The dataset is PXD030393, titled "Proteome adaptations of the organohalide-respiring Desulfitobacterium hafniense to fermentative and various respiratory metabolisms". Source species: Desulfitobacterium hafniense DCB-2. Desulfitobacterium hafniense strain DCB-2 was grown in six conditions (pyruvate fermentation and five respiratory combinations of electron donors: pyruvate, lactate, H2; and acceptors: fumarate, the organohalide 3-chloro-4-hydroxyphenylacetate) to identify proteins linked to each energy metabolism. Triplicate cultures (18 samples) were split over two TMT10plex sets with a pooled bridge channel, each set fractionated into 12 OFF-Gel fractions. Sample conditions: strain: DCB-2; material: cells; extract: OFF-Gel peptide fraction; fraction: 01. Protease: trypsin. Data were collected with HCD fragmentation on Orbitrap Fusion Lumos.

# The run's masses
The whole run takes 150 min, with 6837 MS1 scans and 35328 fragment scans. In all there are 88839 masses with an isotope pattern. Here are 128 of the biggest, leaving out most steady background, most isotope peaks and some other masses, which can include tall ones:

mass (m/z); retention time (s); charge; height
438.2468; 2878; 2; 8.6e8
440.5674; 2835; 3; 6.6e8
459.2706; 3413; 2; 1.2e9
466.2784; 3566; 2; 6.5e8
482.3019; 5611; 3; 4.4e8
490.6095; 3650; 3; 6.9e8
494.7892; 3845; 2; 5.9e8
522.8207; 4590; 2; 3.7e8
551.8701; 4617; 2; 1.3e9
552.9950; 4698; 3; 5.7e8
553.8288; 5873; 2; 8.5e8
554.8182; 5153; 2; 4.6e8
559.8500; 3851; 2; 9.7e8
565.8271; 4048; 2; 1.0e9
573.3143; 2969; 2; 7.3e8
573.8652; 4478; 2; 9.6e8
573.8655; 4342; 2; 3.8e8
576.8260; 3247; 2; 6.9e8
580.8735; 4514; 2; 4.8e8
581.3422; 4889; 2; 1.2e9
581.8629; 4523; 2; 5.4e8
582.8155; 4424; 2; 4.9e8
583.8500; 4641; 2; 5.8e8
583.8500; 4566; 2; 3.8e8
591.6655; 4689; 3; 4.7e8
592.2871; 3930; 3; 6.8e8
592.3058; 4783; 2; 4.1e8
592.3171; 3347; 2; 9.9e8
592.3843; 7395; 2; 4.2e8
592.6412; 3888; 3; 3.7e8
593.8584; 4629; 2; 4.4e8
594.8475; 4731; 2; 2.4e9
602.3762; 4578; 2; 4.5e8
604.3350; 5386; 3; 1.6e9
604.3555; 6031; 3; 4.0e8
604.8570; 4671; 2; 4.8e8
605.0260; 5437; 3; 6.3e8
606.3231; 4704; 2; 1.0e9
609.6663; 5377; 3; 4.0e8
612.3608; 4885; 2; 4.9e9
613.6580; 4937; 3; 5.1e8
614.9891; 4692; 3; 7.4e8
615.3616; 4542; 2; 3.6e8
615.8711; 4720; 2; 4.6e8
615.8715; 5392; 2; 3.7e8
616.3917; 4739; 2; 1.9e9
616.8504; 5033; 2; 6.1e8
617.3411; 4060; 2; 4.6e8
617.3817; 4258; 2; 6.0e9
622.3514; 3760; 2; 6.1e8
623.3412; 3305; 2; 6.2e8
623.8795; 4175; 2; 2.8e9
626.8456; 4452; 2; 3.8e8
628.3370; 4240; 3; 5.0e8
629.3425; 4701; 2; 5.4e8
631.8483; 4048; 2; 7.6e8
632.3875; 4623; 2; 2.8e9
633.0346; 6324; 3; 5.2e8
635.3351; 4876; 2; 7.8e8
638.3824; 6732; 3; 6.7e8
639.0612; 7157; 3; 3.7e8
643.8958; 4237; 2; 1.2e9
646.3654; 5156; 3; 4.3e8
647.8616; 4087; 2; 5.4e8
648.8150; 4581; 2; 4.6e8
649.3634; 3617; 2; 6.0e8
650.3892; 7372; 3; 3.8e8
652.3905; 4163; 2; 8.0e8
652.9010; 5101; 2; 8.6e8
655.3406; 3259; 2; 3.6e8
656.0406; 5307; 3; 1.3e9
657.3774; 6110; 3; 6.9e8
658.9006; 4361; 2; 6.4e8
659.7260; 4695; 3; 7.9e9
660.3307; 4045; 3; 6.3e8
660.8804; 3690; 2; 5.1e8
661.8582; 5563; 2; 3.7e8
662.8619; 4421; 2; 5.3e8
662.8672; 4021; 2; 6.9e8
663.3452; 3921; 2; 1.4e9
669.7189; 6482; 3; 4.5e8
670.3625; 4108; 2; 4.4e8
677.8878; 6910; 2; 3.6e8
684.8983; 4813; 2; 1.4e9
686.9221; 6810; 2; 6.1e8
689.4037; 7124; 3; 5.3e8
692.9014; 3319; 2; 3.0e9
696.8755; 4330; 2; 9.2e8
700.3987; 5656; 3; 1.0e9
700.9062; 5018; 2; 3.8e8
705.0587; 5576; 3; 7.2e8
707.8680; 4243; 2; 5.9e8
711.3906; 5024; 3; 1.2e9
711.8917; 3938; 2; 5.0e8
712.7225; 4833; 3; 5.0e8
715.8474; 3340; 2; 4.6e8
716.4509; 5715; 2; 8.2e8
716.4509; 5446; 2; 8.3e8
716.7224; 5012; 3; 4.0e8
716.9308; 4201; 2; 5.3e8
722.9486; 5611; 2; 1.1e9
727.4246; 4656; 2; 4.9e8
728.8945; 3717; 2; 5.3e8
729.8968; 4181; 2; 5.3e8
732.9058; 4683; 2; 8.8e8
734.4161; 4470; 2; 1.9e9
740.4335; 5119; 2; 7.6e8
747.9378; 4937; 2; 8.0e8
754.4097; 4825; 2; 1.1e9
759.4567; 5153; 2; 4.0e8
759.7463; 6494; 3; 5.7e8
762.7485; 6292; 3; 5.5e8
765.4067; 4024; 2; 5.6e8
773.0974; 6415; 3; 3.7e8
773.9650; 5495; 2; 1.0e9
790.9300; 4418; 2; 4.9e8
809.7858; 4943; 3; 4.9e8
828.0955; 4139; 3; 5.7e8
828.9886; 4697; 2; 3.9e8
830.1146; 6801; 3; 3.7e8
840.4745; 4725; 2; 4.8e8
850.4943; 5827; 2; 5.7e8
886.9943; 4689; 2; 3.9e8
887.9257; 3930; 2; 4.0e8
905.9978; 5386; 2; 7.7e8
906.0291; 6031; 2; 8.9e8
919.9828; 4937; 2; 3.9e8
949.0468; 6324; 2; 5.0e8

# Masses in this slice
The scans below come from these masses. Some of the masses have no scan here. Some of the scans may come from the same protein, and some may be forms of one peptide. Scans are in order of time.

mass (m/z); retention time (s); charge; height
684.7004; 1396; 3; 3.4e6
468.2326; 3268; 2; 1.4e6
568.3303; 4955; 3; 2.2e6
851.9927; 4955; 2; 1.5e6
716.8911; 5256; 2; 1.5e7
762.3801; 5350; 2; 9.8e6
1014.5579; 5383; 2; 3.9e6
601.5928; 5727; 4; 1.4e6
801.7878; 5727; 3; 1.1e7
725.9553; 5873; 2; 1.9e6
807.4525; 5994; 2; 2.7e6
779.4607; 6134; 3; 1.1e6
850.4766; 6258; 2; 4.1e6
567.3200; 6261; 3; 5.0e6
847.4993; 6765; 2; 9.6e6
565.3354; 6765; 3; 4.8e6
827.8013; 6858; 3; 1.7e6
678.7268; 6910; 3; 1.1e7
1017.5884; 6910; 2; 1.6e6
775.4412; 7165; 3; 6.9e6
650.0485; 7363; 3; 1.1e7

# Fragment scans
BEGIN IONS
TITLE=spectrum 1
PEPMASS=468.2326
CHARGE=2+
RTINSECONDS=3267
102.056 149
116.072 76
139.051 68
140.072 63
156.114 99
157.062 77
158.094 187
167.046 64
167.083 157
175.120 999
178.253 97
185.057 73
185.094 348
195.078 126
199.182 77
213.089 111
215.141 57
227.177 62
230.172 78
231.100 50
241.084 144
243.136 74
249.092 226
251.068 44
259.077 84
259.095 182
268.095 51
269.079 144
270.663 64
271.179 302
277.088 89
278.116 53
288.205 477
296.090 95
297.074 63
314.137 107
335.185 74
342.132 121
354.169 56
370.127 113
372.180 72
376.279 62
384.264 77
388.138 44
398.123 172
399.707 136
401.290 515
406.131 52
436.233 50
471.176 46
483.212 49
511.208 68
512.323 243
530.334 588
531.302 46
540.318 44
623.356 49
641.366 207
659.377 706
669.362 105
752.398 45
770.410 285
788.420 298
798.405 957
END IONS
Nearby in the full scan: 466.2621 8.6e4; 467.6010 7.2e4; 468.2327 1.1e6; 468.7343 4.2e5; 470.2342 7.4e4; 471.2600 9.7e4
Labelled peaks: 175.12: y1 | 288.21: y2 | 401.29: y3 | 530.33: y4 | 659.38: y5 | 277.09: b2 | 406.13: b3 | 158.09: y1-NH3 | 271.18: y2-NH3 | 384.26: y3-NH3 | 512.32: y4-H2O | 641.37: y5-H2O | 213.09: b2-CH4SO | 259.08: b2-H2O | 342.13: b3-CH4SO | 471.18: b4-CH4SO | 249.09: a2 | 436.23: precursor-CH4SO++ | 199.18: int(II-CO) | 215.14: int(EI-CO) | 227.18: int(II) | 231.10: int(EE-CO) | 241.08: int(EE-H2O) | 243.14: int(EI) | 259.10: int(EE) | 354.17: int(EEI-H2O) | 372.18: int(EEI) | 102.06: imm(E)
Proposed peptide: (+42.01)-M(+15.99)SEEIIR (0.99)
Source protein: Spermidine/putrescine import ATP-binding protein PotA (potA, Q24XJ2)

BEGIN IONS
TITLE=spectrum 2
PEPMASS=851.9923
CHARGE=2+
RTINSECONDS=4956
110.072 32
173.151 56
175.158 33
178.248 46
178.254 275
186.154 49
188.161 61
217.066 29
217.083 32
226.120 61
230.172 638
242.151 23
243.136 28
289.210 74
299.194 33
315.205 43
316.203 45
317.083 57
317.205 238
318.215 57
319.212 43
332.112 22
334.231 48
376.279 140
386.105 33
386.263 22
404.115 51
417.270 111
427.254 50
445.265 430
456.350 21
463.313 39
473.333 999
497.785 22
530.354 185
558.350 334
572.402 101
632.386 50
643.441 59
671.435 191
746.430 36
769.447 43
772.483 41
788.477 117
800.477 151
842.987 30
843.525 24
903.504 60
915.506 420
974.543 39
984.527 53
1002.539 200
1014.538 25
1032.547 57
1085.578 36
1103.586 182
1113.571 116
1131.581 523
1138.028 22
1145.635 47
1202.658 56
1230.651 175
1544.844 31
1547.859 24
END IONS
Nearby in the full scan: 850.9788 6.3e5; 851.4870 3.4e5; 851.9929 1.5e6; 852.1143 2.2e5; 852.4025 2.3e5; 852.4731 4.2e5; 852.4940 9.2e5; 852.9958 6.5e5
Labelled peaks: 376.28: y1 | 473.33: y2 | 572.40: y3 | 788.48: y5 | 903.50: y6 | 1032.55: y7 | 1145.64: y8 | 317.21: b1 | 445.27: b2 | 558.35: b3 | 671.44: b4 | 800.48: b5 | 915.51: b6 | 1002.54: b7 | 1131.58: b8 | 1230.65: b9 | 1014.54: y7-H2O | 427.25: b2-H2O | 984.53: b7-H2O | 1113.57: b8-H2O | 289.21: a1 | 417.27: a2 | 530.35: a3 | 643.44: a4 | 772.48: a5 | 974.54: a7 | 1103.59: a8 | 1202.66: a9 | 842.99: precursor-H2O++ | 217.08: int(SE) | 242.15: int(QL) | 243.14: int(LE) | 332.11: int(EDS) | 230.17: intact tag
Proposed peptide: (+229.16)-SQLLEDSEVPK(+229.16) (0.99)
Source protein: DNA polymerase I (polA, B8FU82)

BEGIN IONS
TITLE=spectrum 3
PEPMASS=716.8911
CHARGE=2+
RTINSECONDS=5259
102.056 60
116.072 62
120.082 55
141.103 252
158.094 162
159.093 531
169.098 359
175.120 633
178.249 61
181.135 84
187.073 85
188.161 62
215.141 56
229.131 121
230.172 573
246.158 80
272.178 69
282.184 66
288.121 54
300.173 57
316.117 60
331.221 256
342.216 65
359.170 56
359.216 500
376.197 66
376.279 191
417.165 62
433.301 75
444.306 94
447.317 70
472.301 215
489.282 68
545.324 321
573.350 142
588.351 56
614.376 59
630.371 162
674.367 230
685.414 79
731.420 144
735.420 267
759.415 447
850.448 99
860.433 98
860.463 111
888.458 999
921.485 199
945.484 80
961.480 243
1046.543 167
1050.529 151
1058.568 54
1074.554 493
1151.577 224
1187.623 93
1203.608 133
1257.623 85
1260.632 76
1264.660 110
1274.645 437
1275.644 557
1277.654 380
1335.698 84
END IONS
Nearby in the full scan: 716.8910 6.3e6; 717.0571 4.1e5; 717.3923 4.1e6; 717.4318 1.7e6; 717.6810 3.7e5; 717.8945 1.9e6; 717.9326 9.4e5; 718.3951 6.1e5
Labelled peaks: 175.12: y1 | 246.16: y2 | 545.32: y4 | 674.37: y5 | 860.43: y7 | 961.48: y8 | 359.22: b1 | 472.30: b2 | 573.35: b3 | 630.37: b4 | 759.42: b5 | 888.46: b6 | 1187.62: b8 | 158.09: y1-NH3 | 229.13: y2-NH3 | 342.22: y3-NH3 | 331.22: a1 | 444.31: a2 | 731.42: a5 | 860.46: a6 | 187.07: int(GE) | 215.14: int(LT) | 272.18: int(WL-CO) | 288.12: int(TGE) | 300.17: int(WL) | 316.12: int(GEE) | 417.17: int(TGEE) | 102.06: imm(E) | 159.09: imm(W) | 230.17: intact tag
Proposed peptide: (+229.16)-ELTGEEWLAR (0.99)
Source protein: DNA polymerase I (polA, B8FU82)

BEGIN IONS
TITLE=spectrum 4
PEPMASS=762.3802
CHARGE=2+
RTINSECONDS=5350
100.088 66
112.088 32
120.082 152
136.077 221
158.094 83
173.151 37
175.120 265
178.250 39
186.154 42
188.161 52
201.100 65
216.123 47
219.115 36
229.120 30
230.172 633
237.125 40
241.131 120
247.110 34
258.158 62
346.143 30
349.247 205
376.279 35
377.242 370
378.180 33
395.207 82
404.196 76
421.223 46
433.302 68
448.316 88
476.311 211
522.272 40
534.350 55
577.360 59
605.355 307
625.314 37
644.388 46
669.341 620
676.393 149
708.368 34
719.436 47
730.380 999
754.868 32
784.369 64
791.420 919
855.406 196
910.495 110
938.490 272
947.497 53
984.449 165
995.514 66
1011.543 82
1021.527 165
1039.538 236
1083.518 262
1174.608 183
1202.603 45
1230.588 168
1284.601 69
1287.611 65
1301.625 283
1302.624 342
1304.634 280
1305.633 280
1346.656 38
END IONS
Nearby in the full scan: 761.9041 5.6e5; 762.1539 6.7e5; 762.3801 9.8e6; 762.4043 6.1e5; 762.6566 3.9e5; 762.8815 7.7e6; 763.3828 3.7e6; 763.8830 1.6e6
Labelled peaks: 175.12: y1 | 377.24: b1 | 476.31: b2 | 605.36: b3 | 676.39: b4 | 791.42: b5 | 938.49: b6 | 1039.54: b7 | 1202.60: b8 | 158.09: y1-NH3 | 258.16: y2-CH4SO | 421.22: y3-CH4SO | 522.27: y4-CH4SO | 669.34: y5-CH4SO | 784.37: y6-CH4SO | 855.41: y7-CH4SO | 984.45: y8-CH4SO | 1083.52: y9-CH4SO | 1021.53: b7-H2O | 349.25: a1 | 448.32: a2 | 577.36: a3 | 910.50: a6 | 1011.54: a7 | 1174.61: a8 | 730.38: precursor-CH4SO++ | 112.09: imm(R-NH3) | 120.08: imm(F) | 136.08: imm(Y) | 230.17: intact tag
Proposed peptide: (+229.16)-FVEADFTYM(+15.99)R (0.99)
Source protein: Uncharacterized protein (Dhaf_3372, B8G2P0)

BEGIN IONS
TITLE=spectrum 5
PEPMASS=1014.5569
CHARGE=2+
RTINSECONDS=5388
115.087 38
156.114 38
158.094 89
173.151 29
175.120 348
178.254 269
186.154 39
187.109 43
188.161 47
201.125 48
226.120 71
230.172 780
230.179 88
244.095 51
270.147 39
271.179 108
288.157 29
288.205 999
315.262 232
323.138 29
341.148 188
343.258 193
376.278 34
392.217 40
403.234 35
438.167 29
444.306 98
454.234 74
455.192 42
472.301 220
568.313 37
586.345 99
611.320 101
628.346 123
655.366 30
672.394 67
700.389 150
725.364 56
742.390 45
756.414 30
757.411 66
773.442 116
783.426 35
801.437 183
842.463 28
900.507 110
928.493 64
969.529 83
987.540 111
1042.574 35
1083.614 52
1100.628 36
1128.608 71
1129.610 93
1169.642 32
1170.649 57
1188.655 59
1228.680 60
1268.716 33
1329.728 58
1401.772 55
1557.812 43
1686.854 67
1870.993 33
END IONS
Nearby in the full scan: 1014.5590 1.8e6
Labelled peaks: 175.12: y1 | 288.21: y2 | 403.23: y3 | 628.35: y5 | 742.39: y6 | 928.49: y8 | 1128.61: y10 | 343.26: b1 | 472.30: b2 | 586.35: b3 | 700.39: b4 | 801.44: b5 | 900.51: b6 | 987.54: b7 | 1100.63: b8 | 158.09: y1-NH3 | 271.18: y2-NH3 | 611.32: y5-NH3 | 725.36: y6-NH3 | 783.43: b5-H2O | 969.53: b7-H2O | 1169.64: b9-H2O | 1268.72: b10-H2O | 315.26: a1 | 444.31: a2 | 672.39: a4 | 773.44: a5 | 187.11: int(VS) | 201.13: int(TV) | 226.12: int(PQ) | 244.10: int(EN) | 270.15: int(TVS-H2O) | 288.16: int(TVS) | 341.15: int(PQD) | 454.23: int(PQDL) | 455.19: int(NPQD) | 230.17: intact tag | 1129.61: y10 isotope
Proposed peptide: (+229.16)-IENNTVSISVNPQDLR (0.99)
Source protein: DUF4317 family protein (Dhaf_2494, B8FUA8)

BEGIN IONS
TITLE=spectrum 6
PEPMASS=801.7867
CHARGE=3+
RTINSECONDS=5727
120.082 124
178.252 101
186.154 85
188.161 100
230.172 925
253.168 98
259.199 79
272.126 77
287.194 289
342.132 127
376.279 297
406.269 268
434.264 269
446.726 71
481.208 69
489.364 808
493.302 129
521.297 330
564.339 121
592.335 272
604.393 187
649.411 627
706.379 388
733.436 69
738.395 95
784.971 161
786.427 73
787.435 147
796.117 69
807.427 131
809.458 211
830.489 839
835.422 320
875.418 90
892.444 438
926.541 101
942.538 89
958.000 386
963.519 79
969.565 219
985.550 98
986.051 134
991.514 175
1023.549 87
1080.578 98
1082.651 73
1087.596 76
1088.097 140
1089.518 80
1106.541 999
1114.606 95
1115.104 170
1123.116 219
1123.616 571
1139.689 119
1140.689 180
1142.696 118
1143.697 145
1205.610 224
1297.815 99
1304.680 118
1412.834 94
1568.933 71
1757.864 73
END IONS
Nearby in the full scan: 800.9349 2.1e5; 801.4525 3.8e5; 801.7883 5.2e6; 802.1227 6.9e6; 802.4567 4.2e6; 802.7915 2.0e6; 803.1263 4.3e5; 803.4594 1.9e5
Labelled peaks: 376.28: y1 | 489.36: y2 | 604.39: y3 | 733.44: y4 | 830.49: y5 | 1297.82: y9 | 649.41: y9++ | 1412.83: y10 | 1568.93: y12 | 784.97: y12++ | 985.55: y16++ | 287.19: b1 | 434.26: b2 | 521.30: b3 | 592.34: b4 | 706.38: b5 | 835.42: b6 | 892.44: b7 | 991.51: b8 | 1106.54: b9 | 1205.61: b10 | 1304.68: b11 | 787.44: b13++ | 958.00: b16++ | 969.57: y6-NH3 | 1082.65: y7-NH3 | 875.42: b7-NH3 | 1089.52: b9-NH3 | 259.20: a1 | 406.27: a2 | 493.30: a3 | 564.34: a4 | 807.43: a6 | 963.52: a8 | 796.12: precursor-NH3+++ | 272.13: int(GVD) | 342.13: int(PED) | 120.08: imm(F) | 230.17: intact tag | 986.05: y16++ isotope
Proposed peptide: (+229.16)-GFSANEGVDVVIRPEDLK(+229.16) (0.99)
Source protein: a variant or close relative of Spermidine/putrescine import ATP-binding protein PotA (potA, Q24XJ2)

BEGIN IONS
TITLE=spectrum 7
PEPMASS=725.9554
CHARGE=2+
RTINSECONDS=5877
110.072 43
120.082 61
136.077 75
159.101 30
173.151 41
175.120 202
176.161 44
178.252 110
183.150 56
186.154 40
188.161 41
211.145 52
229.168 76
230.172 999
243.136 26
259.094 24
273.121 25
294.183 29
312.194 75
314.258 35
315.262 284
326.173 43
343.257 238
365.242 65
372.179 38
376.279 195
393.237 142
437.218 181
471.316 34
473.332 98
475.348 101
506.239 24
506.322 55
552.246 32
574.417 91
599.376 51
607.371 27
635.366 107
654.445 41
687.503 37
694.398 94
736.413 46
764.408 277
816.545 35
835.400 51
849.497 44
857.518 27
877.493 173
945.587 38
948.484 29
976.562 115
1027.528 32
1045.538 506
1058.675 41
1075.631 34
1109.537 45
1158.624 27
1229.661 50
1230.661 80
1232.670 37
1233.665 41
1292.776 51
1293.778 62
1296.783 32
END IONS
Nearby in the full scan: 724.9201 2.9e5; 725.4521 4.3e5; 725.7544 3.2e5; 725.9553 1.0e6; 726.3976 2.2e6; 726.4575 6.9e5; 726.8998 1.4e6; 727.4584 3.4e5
Labelled peaks: 376.28: y1 | 475.35: y2 | 574.42: y3 | 687.50: y4 | 816.55: y5 | 945.59: y6 | 1058.68: y7 | 393.24: b1 | 506.32: b2 | 635.37: b3 | 764.41: b4 | 877.49: b5 | 976.56: b6 | 1075.63: b7 | 365.24: a1 | 607.37: a3 | 736.41: a4 | 849.50: a5 | 372.18: int(LEE) | 136.08: imm(Y) | 230.17: intact tag
Proposed peptide: (+229.16)-YLEEIVVK(+229.16) (0.99)
Source protein: DNA polymerase I (polA, B8FU82)
Apparently also in the isolation window: (+229.16)-IPLTVM(+15.99)DFDR [z=2] - 175.12: y1 | 437.22: y3 | 552.25: y4 | 654.45: b4 | 1109.54: y9

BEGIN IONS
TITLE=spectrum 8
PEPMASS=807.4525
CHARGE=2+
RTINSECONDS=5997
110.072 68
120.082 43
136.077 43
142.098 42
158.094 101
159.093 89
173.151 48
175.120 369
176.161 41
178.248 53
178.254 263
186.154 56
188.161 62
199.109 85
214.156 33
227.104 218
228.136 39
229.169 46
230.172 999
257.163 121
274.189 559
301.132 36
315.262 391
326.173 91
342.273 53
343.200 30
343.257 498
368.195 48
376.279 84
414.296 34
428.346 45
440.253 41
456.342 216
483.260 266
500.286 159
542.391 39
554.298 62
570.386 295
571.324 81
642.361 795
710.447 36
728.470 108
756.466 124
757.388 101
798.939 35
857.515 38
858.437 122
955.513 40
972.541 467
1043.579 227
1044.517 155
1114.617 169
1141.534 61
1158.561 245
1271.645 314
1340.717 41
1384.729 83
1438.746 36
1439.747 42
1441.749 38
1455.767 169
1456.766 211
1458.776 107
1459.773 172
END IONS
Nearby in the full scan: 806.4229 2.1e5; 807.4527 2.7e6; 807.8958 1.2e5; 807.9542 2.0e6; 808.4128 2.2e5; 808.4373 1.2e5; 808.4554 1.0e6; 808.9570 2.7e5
Labelled peaks: 175.12: y1 | 274.19: y2 | 500.29: y4 | 571.32: y5 | 642.36: y6 | 757.39: y7 | 858.44: y8 | 1044.52: y9 | 1158.56: y10 | 1271.65: y11 | 343.26: b1 | 456.34: b2 | 570.39: b3 | 756.47: b4 | 857.52: b5 | 972.54: b6 | 1043.58: b7 | 1114.62: b8 | 1340.72: b10 | 158.09: y1-NH3 | 257.16: y2-NH3 | 483.26: y4-NH3 | 554.30: y5-NH3 | 1141.53: y10-NH3 | 955.51: b6-NH3 | 315.26: a1 | 428.35: a2 | 542.39: a3 | 728.47: a4 | 798.94: precursor-NH3++ | 199.11: int(PE-CO) | 227.10: int(PE) | 228.14: int(LN) | 301.13: int(NW) | 326.17: int(PEV) | 159.09: imm(W) | 230.17: intact tag
Proposed peptide: (+229.16)-ILNWTDAAPEVR (0.99)
Source protein: DNA polymerase I (polA, B8FU82)

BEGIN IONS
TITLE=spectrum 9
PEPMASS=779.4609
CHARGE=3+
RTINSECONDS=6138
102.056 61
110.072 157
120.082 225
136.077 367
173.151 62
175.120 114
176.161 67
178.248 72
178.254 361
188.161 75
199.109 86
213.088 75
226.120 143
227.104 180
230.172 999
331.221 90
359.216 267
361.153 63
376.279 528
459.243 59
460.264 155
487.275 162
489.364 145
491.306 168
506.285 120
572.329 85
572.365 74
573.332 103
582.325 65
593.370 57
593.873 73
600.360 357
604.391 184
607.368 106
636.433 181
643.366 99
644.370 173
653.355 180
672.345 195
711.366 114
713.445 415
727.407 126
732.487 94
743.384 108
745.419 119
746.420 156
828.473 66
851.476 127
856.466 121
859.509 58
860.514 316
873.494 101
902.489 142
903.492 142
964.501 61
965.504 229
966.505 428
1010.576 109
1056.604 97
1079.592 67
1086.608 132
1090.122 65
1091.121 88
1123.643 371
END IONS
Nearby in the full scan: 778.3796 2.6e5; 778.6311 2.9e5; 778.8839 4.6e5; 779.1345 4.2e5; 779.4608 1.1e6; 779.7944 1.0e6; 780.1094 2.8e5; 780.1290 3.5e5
Labelled peaks: 376.28: y1 | 489.36: y2 | 636.43: y3 | 1123.64: y7 | 359.22: b1 | 460.26: b2 | 672.35: b4 | 743.38: b5 | 856.47: b6 | 607.37: b7++ | 331.22: a1 | 828.47: a6 | 102.06: imm(E) | 120.08: imm(F) | 230.17: intact tag
Proposed peptide: (+229.16)-ETPDALK(+229.16)PQFDFLK(+229.16) (0.99)
Source protein: DNA polymerase I (polA, B8FU82)

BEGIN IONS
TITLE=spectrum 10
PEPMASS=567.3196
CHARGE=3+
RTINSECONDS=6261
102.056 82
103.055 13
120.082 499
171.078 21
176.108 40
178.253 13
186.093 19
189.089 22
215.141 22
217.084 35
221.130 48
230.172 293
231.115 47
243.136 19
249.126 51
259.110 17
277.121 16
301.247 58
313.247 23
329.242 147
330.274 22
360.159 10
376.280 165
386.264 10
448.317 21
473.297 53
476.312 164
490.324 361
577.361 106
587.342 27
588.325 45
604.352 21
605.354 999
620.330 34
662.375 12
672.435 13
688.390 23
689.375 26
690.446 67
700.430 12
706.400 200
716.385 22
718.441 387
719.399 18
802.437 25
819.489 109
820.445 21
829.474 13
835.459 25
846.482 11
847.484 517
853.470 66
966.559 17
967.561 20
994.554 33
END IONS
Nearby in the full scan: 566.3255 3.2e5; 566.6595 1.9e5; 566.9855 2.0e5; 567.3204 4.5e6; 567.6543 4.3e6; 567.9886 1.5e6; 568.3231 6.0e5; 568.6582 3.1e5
Labelled peaks: 376.28: y1 | 490.32: y2 | 706.40: y4 | 853.47: y5 | 329.24: b1 | 476.31: b2 | 605.35: b3 | 718.44: b4 | 847.48: b5 | 994.55: b6 | 473.30: y2-NH3 | 588.33: y3-NH3 | 688.39: y4-H2O | 689.38: y4-NH3 | 835.46: y5-H2O | 587.34: b3-H2O | 700.43: b4-H2O | 829.47: b5-H2O | 301.25: a1 | 448.32: a2 | 577.36: a3 | 690.45: a4 | 819.49: a5 | 966.56: a6 | 189.09: int(TD-CO) | 215.14: int(EL-CO) | 217.08: int(TD) | 221.13: int(FT-CO) | 231.12: int(FT-H2O) | 243.14: int(EL) | 249.13: int(FT) | 259.11: int(FE-H2O) | 277.12: int(FE) | 102.06: imm(E) | 120.08: imm(F) | 230.17: intact tag | 967.56: a6 isotope
Proposed peptide: (+229.16)-VFELEFTDNK(+229.16) (0.99)
Source protein: DUF4317 family protein (Dhaf_2494, B8FUA8)

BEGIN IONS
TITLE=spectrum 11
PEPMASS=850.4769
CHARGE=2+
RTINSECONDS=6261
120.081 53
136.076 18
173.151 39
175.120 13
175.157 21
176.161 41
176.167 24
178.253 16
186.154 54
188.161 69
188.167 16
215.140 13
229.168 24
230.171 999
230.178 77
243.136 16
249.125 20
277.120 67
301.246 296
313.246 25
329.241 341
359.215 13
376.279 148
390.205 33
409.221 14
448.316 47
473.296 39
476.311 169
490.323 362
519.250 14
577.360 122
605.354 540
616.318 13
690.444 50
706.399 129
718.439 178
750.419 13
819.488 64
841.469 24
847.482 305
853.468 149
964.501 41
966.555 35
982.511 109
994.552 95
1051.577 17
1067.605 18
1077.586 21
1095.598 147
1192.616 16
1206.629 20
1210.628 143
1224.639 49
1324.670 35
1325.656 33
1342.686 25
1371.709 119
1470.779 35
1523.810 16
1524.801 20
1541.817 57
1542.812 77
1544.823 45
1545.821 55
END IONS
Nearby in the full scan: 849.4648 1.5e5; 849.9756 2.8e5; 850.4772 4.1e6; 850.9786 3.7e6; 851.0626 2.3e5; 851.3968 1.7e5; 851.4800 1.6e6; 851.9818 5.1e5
Same neutral mass as scan 10, in a different charge state and at about the same time. The peaks in common include scan 10's b3, b4, b5, b6, y1, y2, y4 and y5.
Labelled peaks: 376.28: y1 | 490.32: y2 | 706.40: y4 | 853.47: y5 | 982.51: y6 | 1224.64: y8 | 1371.71: y9 | 329.24: b1 | 476.31: b2 | 605.35: b3 | 718.44: b4 | 847.48: b5 | 994.55: b6 | 1095.60: b7 | 1210.63: b8 | 1324.67: b9 | 473.30: y2-NH3 | 964.50: y6-H2O | 1206.63: y8-H2O | 1077.59: b7-H2O | 1192.62: b8-H2O | 301.25: a1 | 448.32: a2 | 577.36: a3 | 690.44: a4 | 819.49: a5 | 966.56: a6 | 1067.61: a7 | 841.47: precursor-H2O++ | 215.14: int(EL-CO) | 243.14: int(EL) | 249.13: int(FT) | 277.12: int(FE) | 390.21: int(FEL) | 519.25: int(FELE) | 120.08: imm(F) | 230.17: intact tag
Proposed peptide: (+229.16)-VFELEFTDNK(+229.16) (0.99)
Source protein: DUF4317 family protein (Dhaf_2494, B8FUA8)

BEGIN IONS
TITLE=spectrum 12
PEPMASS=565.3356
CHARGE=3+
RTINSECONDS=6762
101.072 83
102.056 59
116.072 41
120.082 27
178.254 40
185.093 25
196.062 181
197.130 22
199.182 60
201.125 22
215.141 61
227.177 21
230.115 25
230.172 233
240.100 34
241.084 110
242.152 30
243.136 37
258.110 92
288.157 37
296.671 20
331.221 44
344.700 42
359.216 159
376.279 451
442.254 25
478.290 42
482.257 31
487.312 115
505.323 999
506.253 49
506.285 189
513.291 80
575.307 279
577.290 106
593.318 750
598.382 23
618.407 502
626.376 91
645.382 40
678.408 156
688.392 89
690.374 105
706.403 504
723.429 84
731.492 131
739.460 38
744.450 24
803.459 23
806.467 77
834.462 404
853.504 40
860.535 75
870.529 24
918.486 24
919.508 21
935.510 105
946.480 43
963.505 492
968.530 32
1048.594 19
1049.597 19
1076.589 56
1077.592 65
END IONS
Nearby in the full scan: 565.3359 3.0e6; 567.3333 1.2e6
Labelled peaks: 376.28: y1 | 505.32: y2 | 618.41: y3 | 731.49: y4 | 860.54: y5 | 359.22: b1 | 506.29: b2 | 593.32: b3 | 706.40: b4 | 834.46: b5 | 963.51: b6 | 1076.59: b7 | 487.31: y2-H2O | 575.31: b3-H2O | 688.39: b4-H2O | 946.48: b6-NH3 | 331.22: a1 | 478.29: a2 | 678.41: a4 | 806.47: a5 | 935.51: a6 | 1048.59: a7 | 199.18: int(LI-CO) | 201.13: int(SL) | 215.14: int(EL-CO) | 227.18: int(LI) | 230.12: int(QE-CO) | 240.10: int(QE-H2O) | 242.15: int(LQ) | 243.14: int(EL) | 258.11: int(QE) | 101.07: imm(Q) | 102.06: imm(E) | 120.08: imm(F) | 230.17: intact tag | 1049.60: a7 isotope | 1077.59: b7 isotope
Proposed peptide: (+229.16)-EFSLQELIEK(+229.16) (0.99)
Source protein: Uncharacterized protein (Dhaf_3062, B8G024)

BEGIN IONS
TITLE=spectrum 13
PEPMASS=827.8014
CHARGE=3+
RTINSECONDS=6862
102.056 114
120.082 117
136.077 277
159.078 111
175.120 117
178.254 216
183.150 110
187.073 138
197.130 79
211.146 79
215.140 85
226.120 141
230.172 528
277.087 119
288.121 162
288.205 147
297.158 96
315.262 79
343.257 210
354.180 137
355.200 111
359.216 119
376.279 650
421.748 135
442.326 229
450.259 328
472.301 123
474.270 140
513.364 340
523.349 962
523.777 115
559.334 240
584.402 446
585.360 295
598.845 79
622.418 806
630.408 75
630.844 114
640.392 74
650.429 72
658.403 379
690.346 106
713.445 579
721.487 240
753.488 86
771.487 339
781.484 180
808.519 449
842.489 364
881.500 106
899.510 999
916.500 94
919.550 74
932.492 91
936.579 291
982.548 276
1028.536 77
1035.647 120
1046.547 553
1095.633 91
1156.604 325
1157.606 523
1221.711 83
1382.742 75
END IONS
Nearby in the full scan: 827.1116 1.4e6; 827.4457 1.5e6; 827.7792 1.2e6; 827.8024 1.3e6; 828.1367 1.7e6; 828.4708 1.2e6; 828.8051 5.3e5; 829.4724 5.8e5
Labelled peaks: 376.28: y1 | 523.35: y2 | 622.42: y3 | 721.49: y4 | 808.52: y5 | 936.58: y6 | 1035.65: y7 | 1221.71: y9 | 343.26: b1 | 442.33: b2 | 513.36: b3 | 584.40: b4 | 713.45: b5 | 842.49: b6 | 899.51: b7 | 1046.55: b8 | 919.55: y6-NH3 | 881.50: b7-H2O | 982.55: b8-CH4SO | 1028.54: b8-H2O | 1095.63: b9-CH4SO | 1382.74: b12-CH4SO | 315.26: a1 | 159.08: int(TG) | 187.07: int(EG) | 197.13: int(LT-H2O) | 215.14: int(LT) | 288.12: int(TGE) | 102.06: imm(E) | 120.08: imm(F) | 230.17: intact tag
Proposed peptide: (+229.16)-LVAAEEGM(+15.99)LTGEVQSVVFK(+229.16) (0.99)
Source protein: Spermidine/putrescine import ATP-binding protein PotA (potA, Q24XJ2)

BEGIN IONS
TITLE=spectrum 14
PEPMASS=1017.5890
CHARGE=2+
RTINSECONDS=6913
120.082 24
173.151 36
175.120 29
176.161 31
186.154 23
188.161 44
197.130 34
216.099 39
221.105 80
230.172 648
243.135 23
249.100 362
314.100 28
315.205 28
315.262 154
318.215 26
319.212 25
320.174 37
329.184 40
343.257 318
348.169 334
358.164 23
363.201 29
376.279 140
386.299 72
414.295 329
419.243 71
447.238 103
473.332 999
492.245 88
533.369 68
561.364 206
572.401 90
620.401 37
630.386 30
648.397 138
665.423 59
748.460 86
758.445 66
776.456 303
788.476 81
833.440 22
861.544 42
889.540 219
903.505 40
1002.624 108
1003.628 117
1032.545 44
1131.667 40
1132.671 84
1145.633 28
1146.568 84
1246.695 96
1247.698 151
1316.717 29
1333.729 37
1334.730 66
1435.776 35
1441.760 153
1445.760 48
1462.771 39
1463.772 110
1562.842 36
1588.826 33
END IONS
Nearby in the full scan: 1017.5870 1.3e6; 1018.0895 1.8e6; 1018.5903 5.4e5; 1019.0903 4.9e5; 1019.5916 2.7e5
Against scan 2, the neutral mass is about 331.19 Da heavier. Shared peaks include scan 2's y1, y2, y3, y5, y6, y7 and y8. Shifted by that mass: that scan's b1 to 648.40 (b4 here), b2 to 776.46 (b5 here), b3 to 889.54 (b6 here), b4 to 1002.62 (b7 here), b5 to 1131.67 (b8 here).
Labelled peaks: 376.28: y1 | 473.33: y2 | 572.40: y3 | 788.48: y5 | 903.51: y6 | 1032.55: y7 | 1145.63: y8 | 343.26: b1 | 414.30: b2 | 561.36: b3 | 648.40: b4 | 776.46: b5 | 889.54: b6 | 1002.62: b7 | 1131.67: b8 | 1246.70: b9 | 1333.73: b10 | 1462.77: b11 | 630.39: b4-H2O | 758.45: b5-H2O | 315.26: a1 | 386.30: a2 | 533.37: a3 | 620.40: a4 | 748.46: a5 | 861.54: a6 | 197.13: int(VP) | 216.10: int(SQ) | 243.14: int(LE) | 329.18: int(SQL) | 358.16: int(LED) | 120.08: imm(F) | 230.17: intact tag | 1003.63: b7 isotope
Proposed peptide: (+229.16)-LAFSQLLEDSEVPK(+229.16) (0.99)
Source protein: DNA polymerase I (polA, B8FU82)

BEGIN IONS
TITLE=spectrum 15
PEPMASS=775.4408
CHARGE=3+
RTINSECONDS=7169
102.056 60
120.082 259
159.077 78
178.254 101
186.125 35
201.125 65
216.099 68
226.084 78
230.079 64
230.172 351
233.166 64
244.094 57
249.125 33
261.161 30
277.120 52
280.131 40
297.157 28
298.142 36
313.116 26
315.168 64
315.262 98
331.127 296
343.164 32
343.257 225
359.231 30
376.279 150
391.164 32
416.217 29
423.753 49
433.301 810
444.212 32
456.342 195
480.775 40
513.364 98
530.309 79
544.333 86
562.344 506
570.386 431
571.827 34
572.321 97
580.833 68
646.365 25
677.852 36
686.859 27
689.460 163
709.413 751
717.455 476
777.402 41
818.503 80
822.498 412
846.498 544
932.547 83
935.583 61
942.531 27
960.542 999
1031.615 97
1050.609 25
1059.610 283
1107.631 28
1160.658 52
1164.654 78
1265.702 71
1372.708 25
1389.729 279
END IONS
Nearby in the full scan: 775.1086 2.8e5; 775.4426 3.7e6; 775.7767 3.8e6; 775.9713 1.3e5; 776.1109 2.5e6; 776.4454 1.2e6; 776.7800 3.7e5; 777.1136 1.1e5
Labelled peaks: 376.28: y1 | 433.30: y2 | 562.34: y3 | 709.41: y4 | 822.50: y5 | 935.58: y6 | 1050.61: y7 | 1107.63: y8 | 1164.65: y9 | 1265.70: y10 | 343.26: b1 | 456.34: b2 | 513.36: b3 | 570.39: b4 | 717.46: b5 | 846.50: b6 | 960.54: b7 | 1059.61: b8 | 1160.66: b9 | 1389.73: b12 | 544.33: y3-H2O | 942.53: b7-H2O | 1372.71: b12-NH3 | 315.26: a1 | 689.46: a5 | 818.50: a6 | 932.55: a7 | 1031.62: a8 | 159.08: int(TG) | 201.13: int(VT) | 216.10: int(TGG) | 226.08: int(EN-H2O) | 230.08: int(GGD) | 233.17: int(LF-CO) | 244.09: int(EN) | 249.13: int(FE-CO) | 261.16: int(LF) | 277.12: int(FE) | 297.16: int(NVT-H2O) | 315.17: int(NVT) | 331.13: int(TGGD) | 343.16: int(ENV) | 391.16: int(FEN) | 444.21: int(ENVT) | 102.06: imm(E) | 120.08: imm(F) | 230.17: intact tag
Proposed peptide: (+229.16)-IIGGFENVTGGDILFEGK(+229.16) (0.99)
Source protein: Spermidine/putrescine import ATP-binding protein PotA (potA, Q24XJ2)

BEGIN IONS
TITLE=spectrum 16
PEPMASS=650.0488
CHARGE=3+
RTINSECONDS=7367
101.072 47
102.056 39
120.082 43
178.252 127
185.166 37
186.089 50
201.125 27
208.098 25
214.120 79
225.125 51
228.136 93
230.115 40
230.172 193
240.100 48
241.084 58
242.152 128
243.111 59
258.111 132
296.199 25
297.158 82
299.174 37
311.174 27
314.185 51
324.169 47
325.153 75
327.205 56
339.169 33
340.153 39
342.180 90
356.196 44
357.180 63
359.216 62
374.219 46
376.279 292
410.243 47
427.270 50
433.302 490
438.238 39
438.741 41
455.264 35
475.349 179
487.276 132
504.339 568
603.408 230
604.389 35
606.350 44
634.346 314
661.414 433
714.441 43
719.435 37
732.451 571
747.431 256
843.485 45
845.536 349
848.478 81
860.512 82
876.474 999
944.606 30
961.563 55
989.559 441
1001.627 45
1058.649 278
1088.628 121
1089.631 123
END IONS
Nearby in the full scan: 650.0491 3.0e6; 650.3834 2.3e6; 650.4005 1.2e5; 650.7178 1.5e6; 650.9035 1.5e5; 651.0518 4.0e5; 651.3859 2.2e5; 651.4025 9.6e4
Labelled peaks: 376.28: y1 | 433.30: y2 | 504.34: y3 | 603.41: y4 | 732.45: y5 | 860.51: y6 | 359.22: b1 | 487.28: b2 | 634.35: b3 | 747.43: b4 | 876.47: b5 | 989.56: b6 | 1088.63: b7 | 714.44: y5-H2O | 843.49: y6-NH3 | 606.35: a3 | 719.44: a4 | 848.48: a5 | 961.56: a6 | 228.14: int(VQ) | 230.12: int(QE-CO) | 240.10: int(QE-H2O) | 258.11: int(QE) | 339.17: int(VQE-H2O) | 357.18: int(VQE) | 101.07: imm(Q) | 102.06: imm(E) | 120.08: imm(F) | 230.17: intact tag | 1089.63: b7 isotope
Proposed peptide: (+229.16)-EQFLEIVQEVAGK(+229.16) (0.99)
Source protein: DUF4317 family protein (Dhaf_2494, B8FUA8)

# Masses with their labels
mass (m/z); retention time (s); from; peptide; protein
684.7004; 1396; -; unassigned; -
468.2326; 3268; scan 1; (+42.01)-M(+15.99)SEEIIR; potA
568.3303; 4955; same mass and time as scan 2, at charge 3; (+229.16)-SQLLEDSEVPK(+229.16); polA
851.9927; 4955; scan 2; (+229.16)-SQLLEDSEVPK(+229.16); polA
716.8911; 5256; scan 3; (+229.16)-ELTGEEWLAR; polA
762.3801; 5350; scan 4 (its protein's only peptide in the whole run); (+229.16)-FVEADFTYM(+15.99)R; Uncharacterized protein (B8G2P0) (rests on one peptide)
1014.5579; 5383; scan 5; (+229.16)-IENNTVSISVNPQDLR; DUF4317 family protein (B8FUA8)
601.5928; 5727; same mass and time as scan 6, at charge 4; (+229.16)-GFSANEGVDVVIRPEDLK(+229.16); a variant or close relative of potA
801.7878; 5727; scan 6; (+229.16)-GFSANEGVDVVIRPEDLK(+229.16); a variant or close relative of potA
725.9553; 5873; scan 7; (+229.16)-YLEEIVVK(+229.16); polA
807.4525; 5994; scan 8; (+229.16)-ILNWTDAAPEVR; polA
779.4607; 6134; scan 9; (+229.16)-ETPDALK(+229.16)PQFDFLK(+229.16); polA
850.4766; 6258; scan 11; (+229.16)-VFELEFTDNK(+229.16); DUF4317 family protein (B8FUA8)
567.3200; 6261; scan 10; (+229.16)-VFELEFTDNK(+229.16); DUF4317 family protein (B8FUA8)
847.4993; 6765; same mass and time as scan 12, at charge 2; (+229.16)-EFSLQELIEK(+229.16); Uncharacterized protein (B8G024)
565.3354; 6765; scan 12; (+229.16)-EFSLQELIEK(+229.16); Uncharacterized protein (B8G024)
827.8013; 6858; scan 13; (+229.16)-LVAAEEGM(+15.99)LTGEVQSVVFK(+229.16); potA
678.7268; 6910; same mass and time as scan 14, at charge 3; (+229.16)-LAFSQLLEDSEVPK(+229.16); polA
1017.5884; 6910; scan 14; (+229.16)-LAFSQLLEDSEVPK(+229.16); polA
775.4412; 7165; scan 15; (+229.16)-IIGGFENVTGGDILFEGK(+229.16); potA
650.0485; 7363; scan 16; (+229.16)-EQFLEIVQEVAGK(+229.16); DUF4317 family protein (B8FUA8)

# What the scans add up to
- Scans 1, 6, 13 and 15: 4 peptides of Spermidine/putrescine import ATP-binding protein PotA (potA, Q24XJ2) or of its close relatives.
- Scans 2, 3, 7, 8, 9 and 14: 6 peptides of DNA polymerase I (polA, B8FU82). These scans cover residues 78-91, 310-319, 359-384 and 743-750 of its 873 residues.
- Scans 5, 10, 11 and 16: 3 peptides of DUF4317 family protein (Dhaf_2494, B8FUA8). These scans cover residues 72-81, 244-256 and 339-354 of its 387 residues.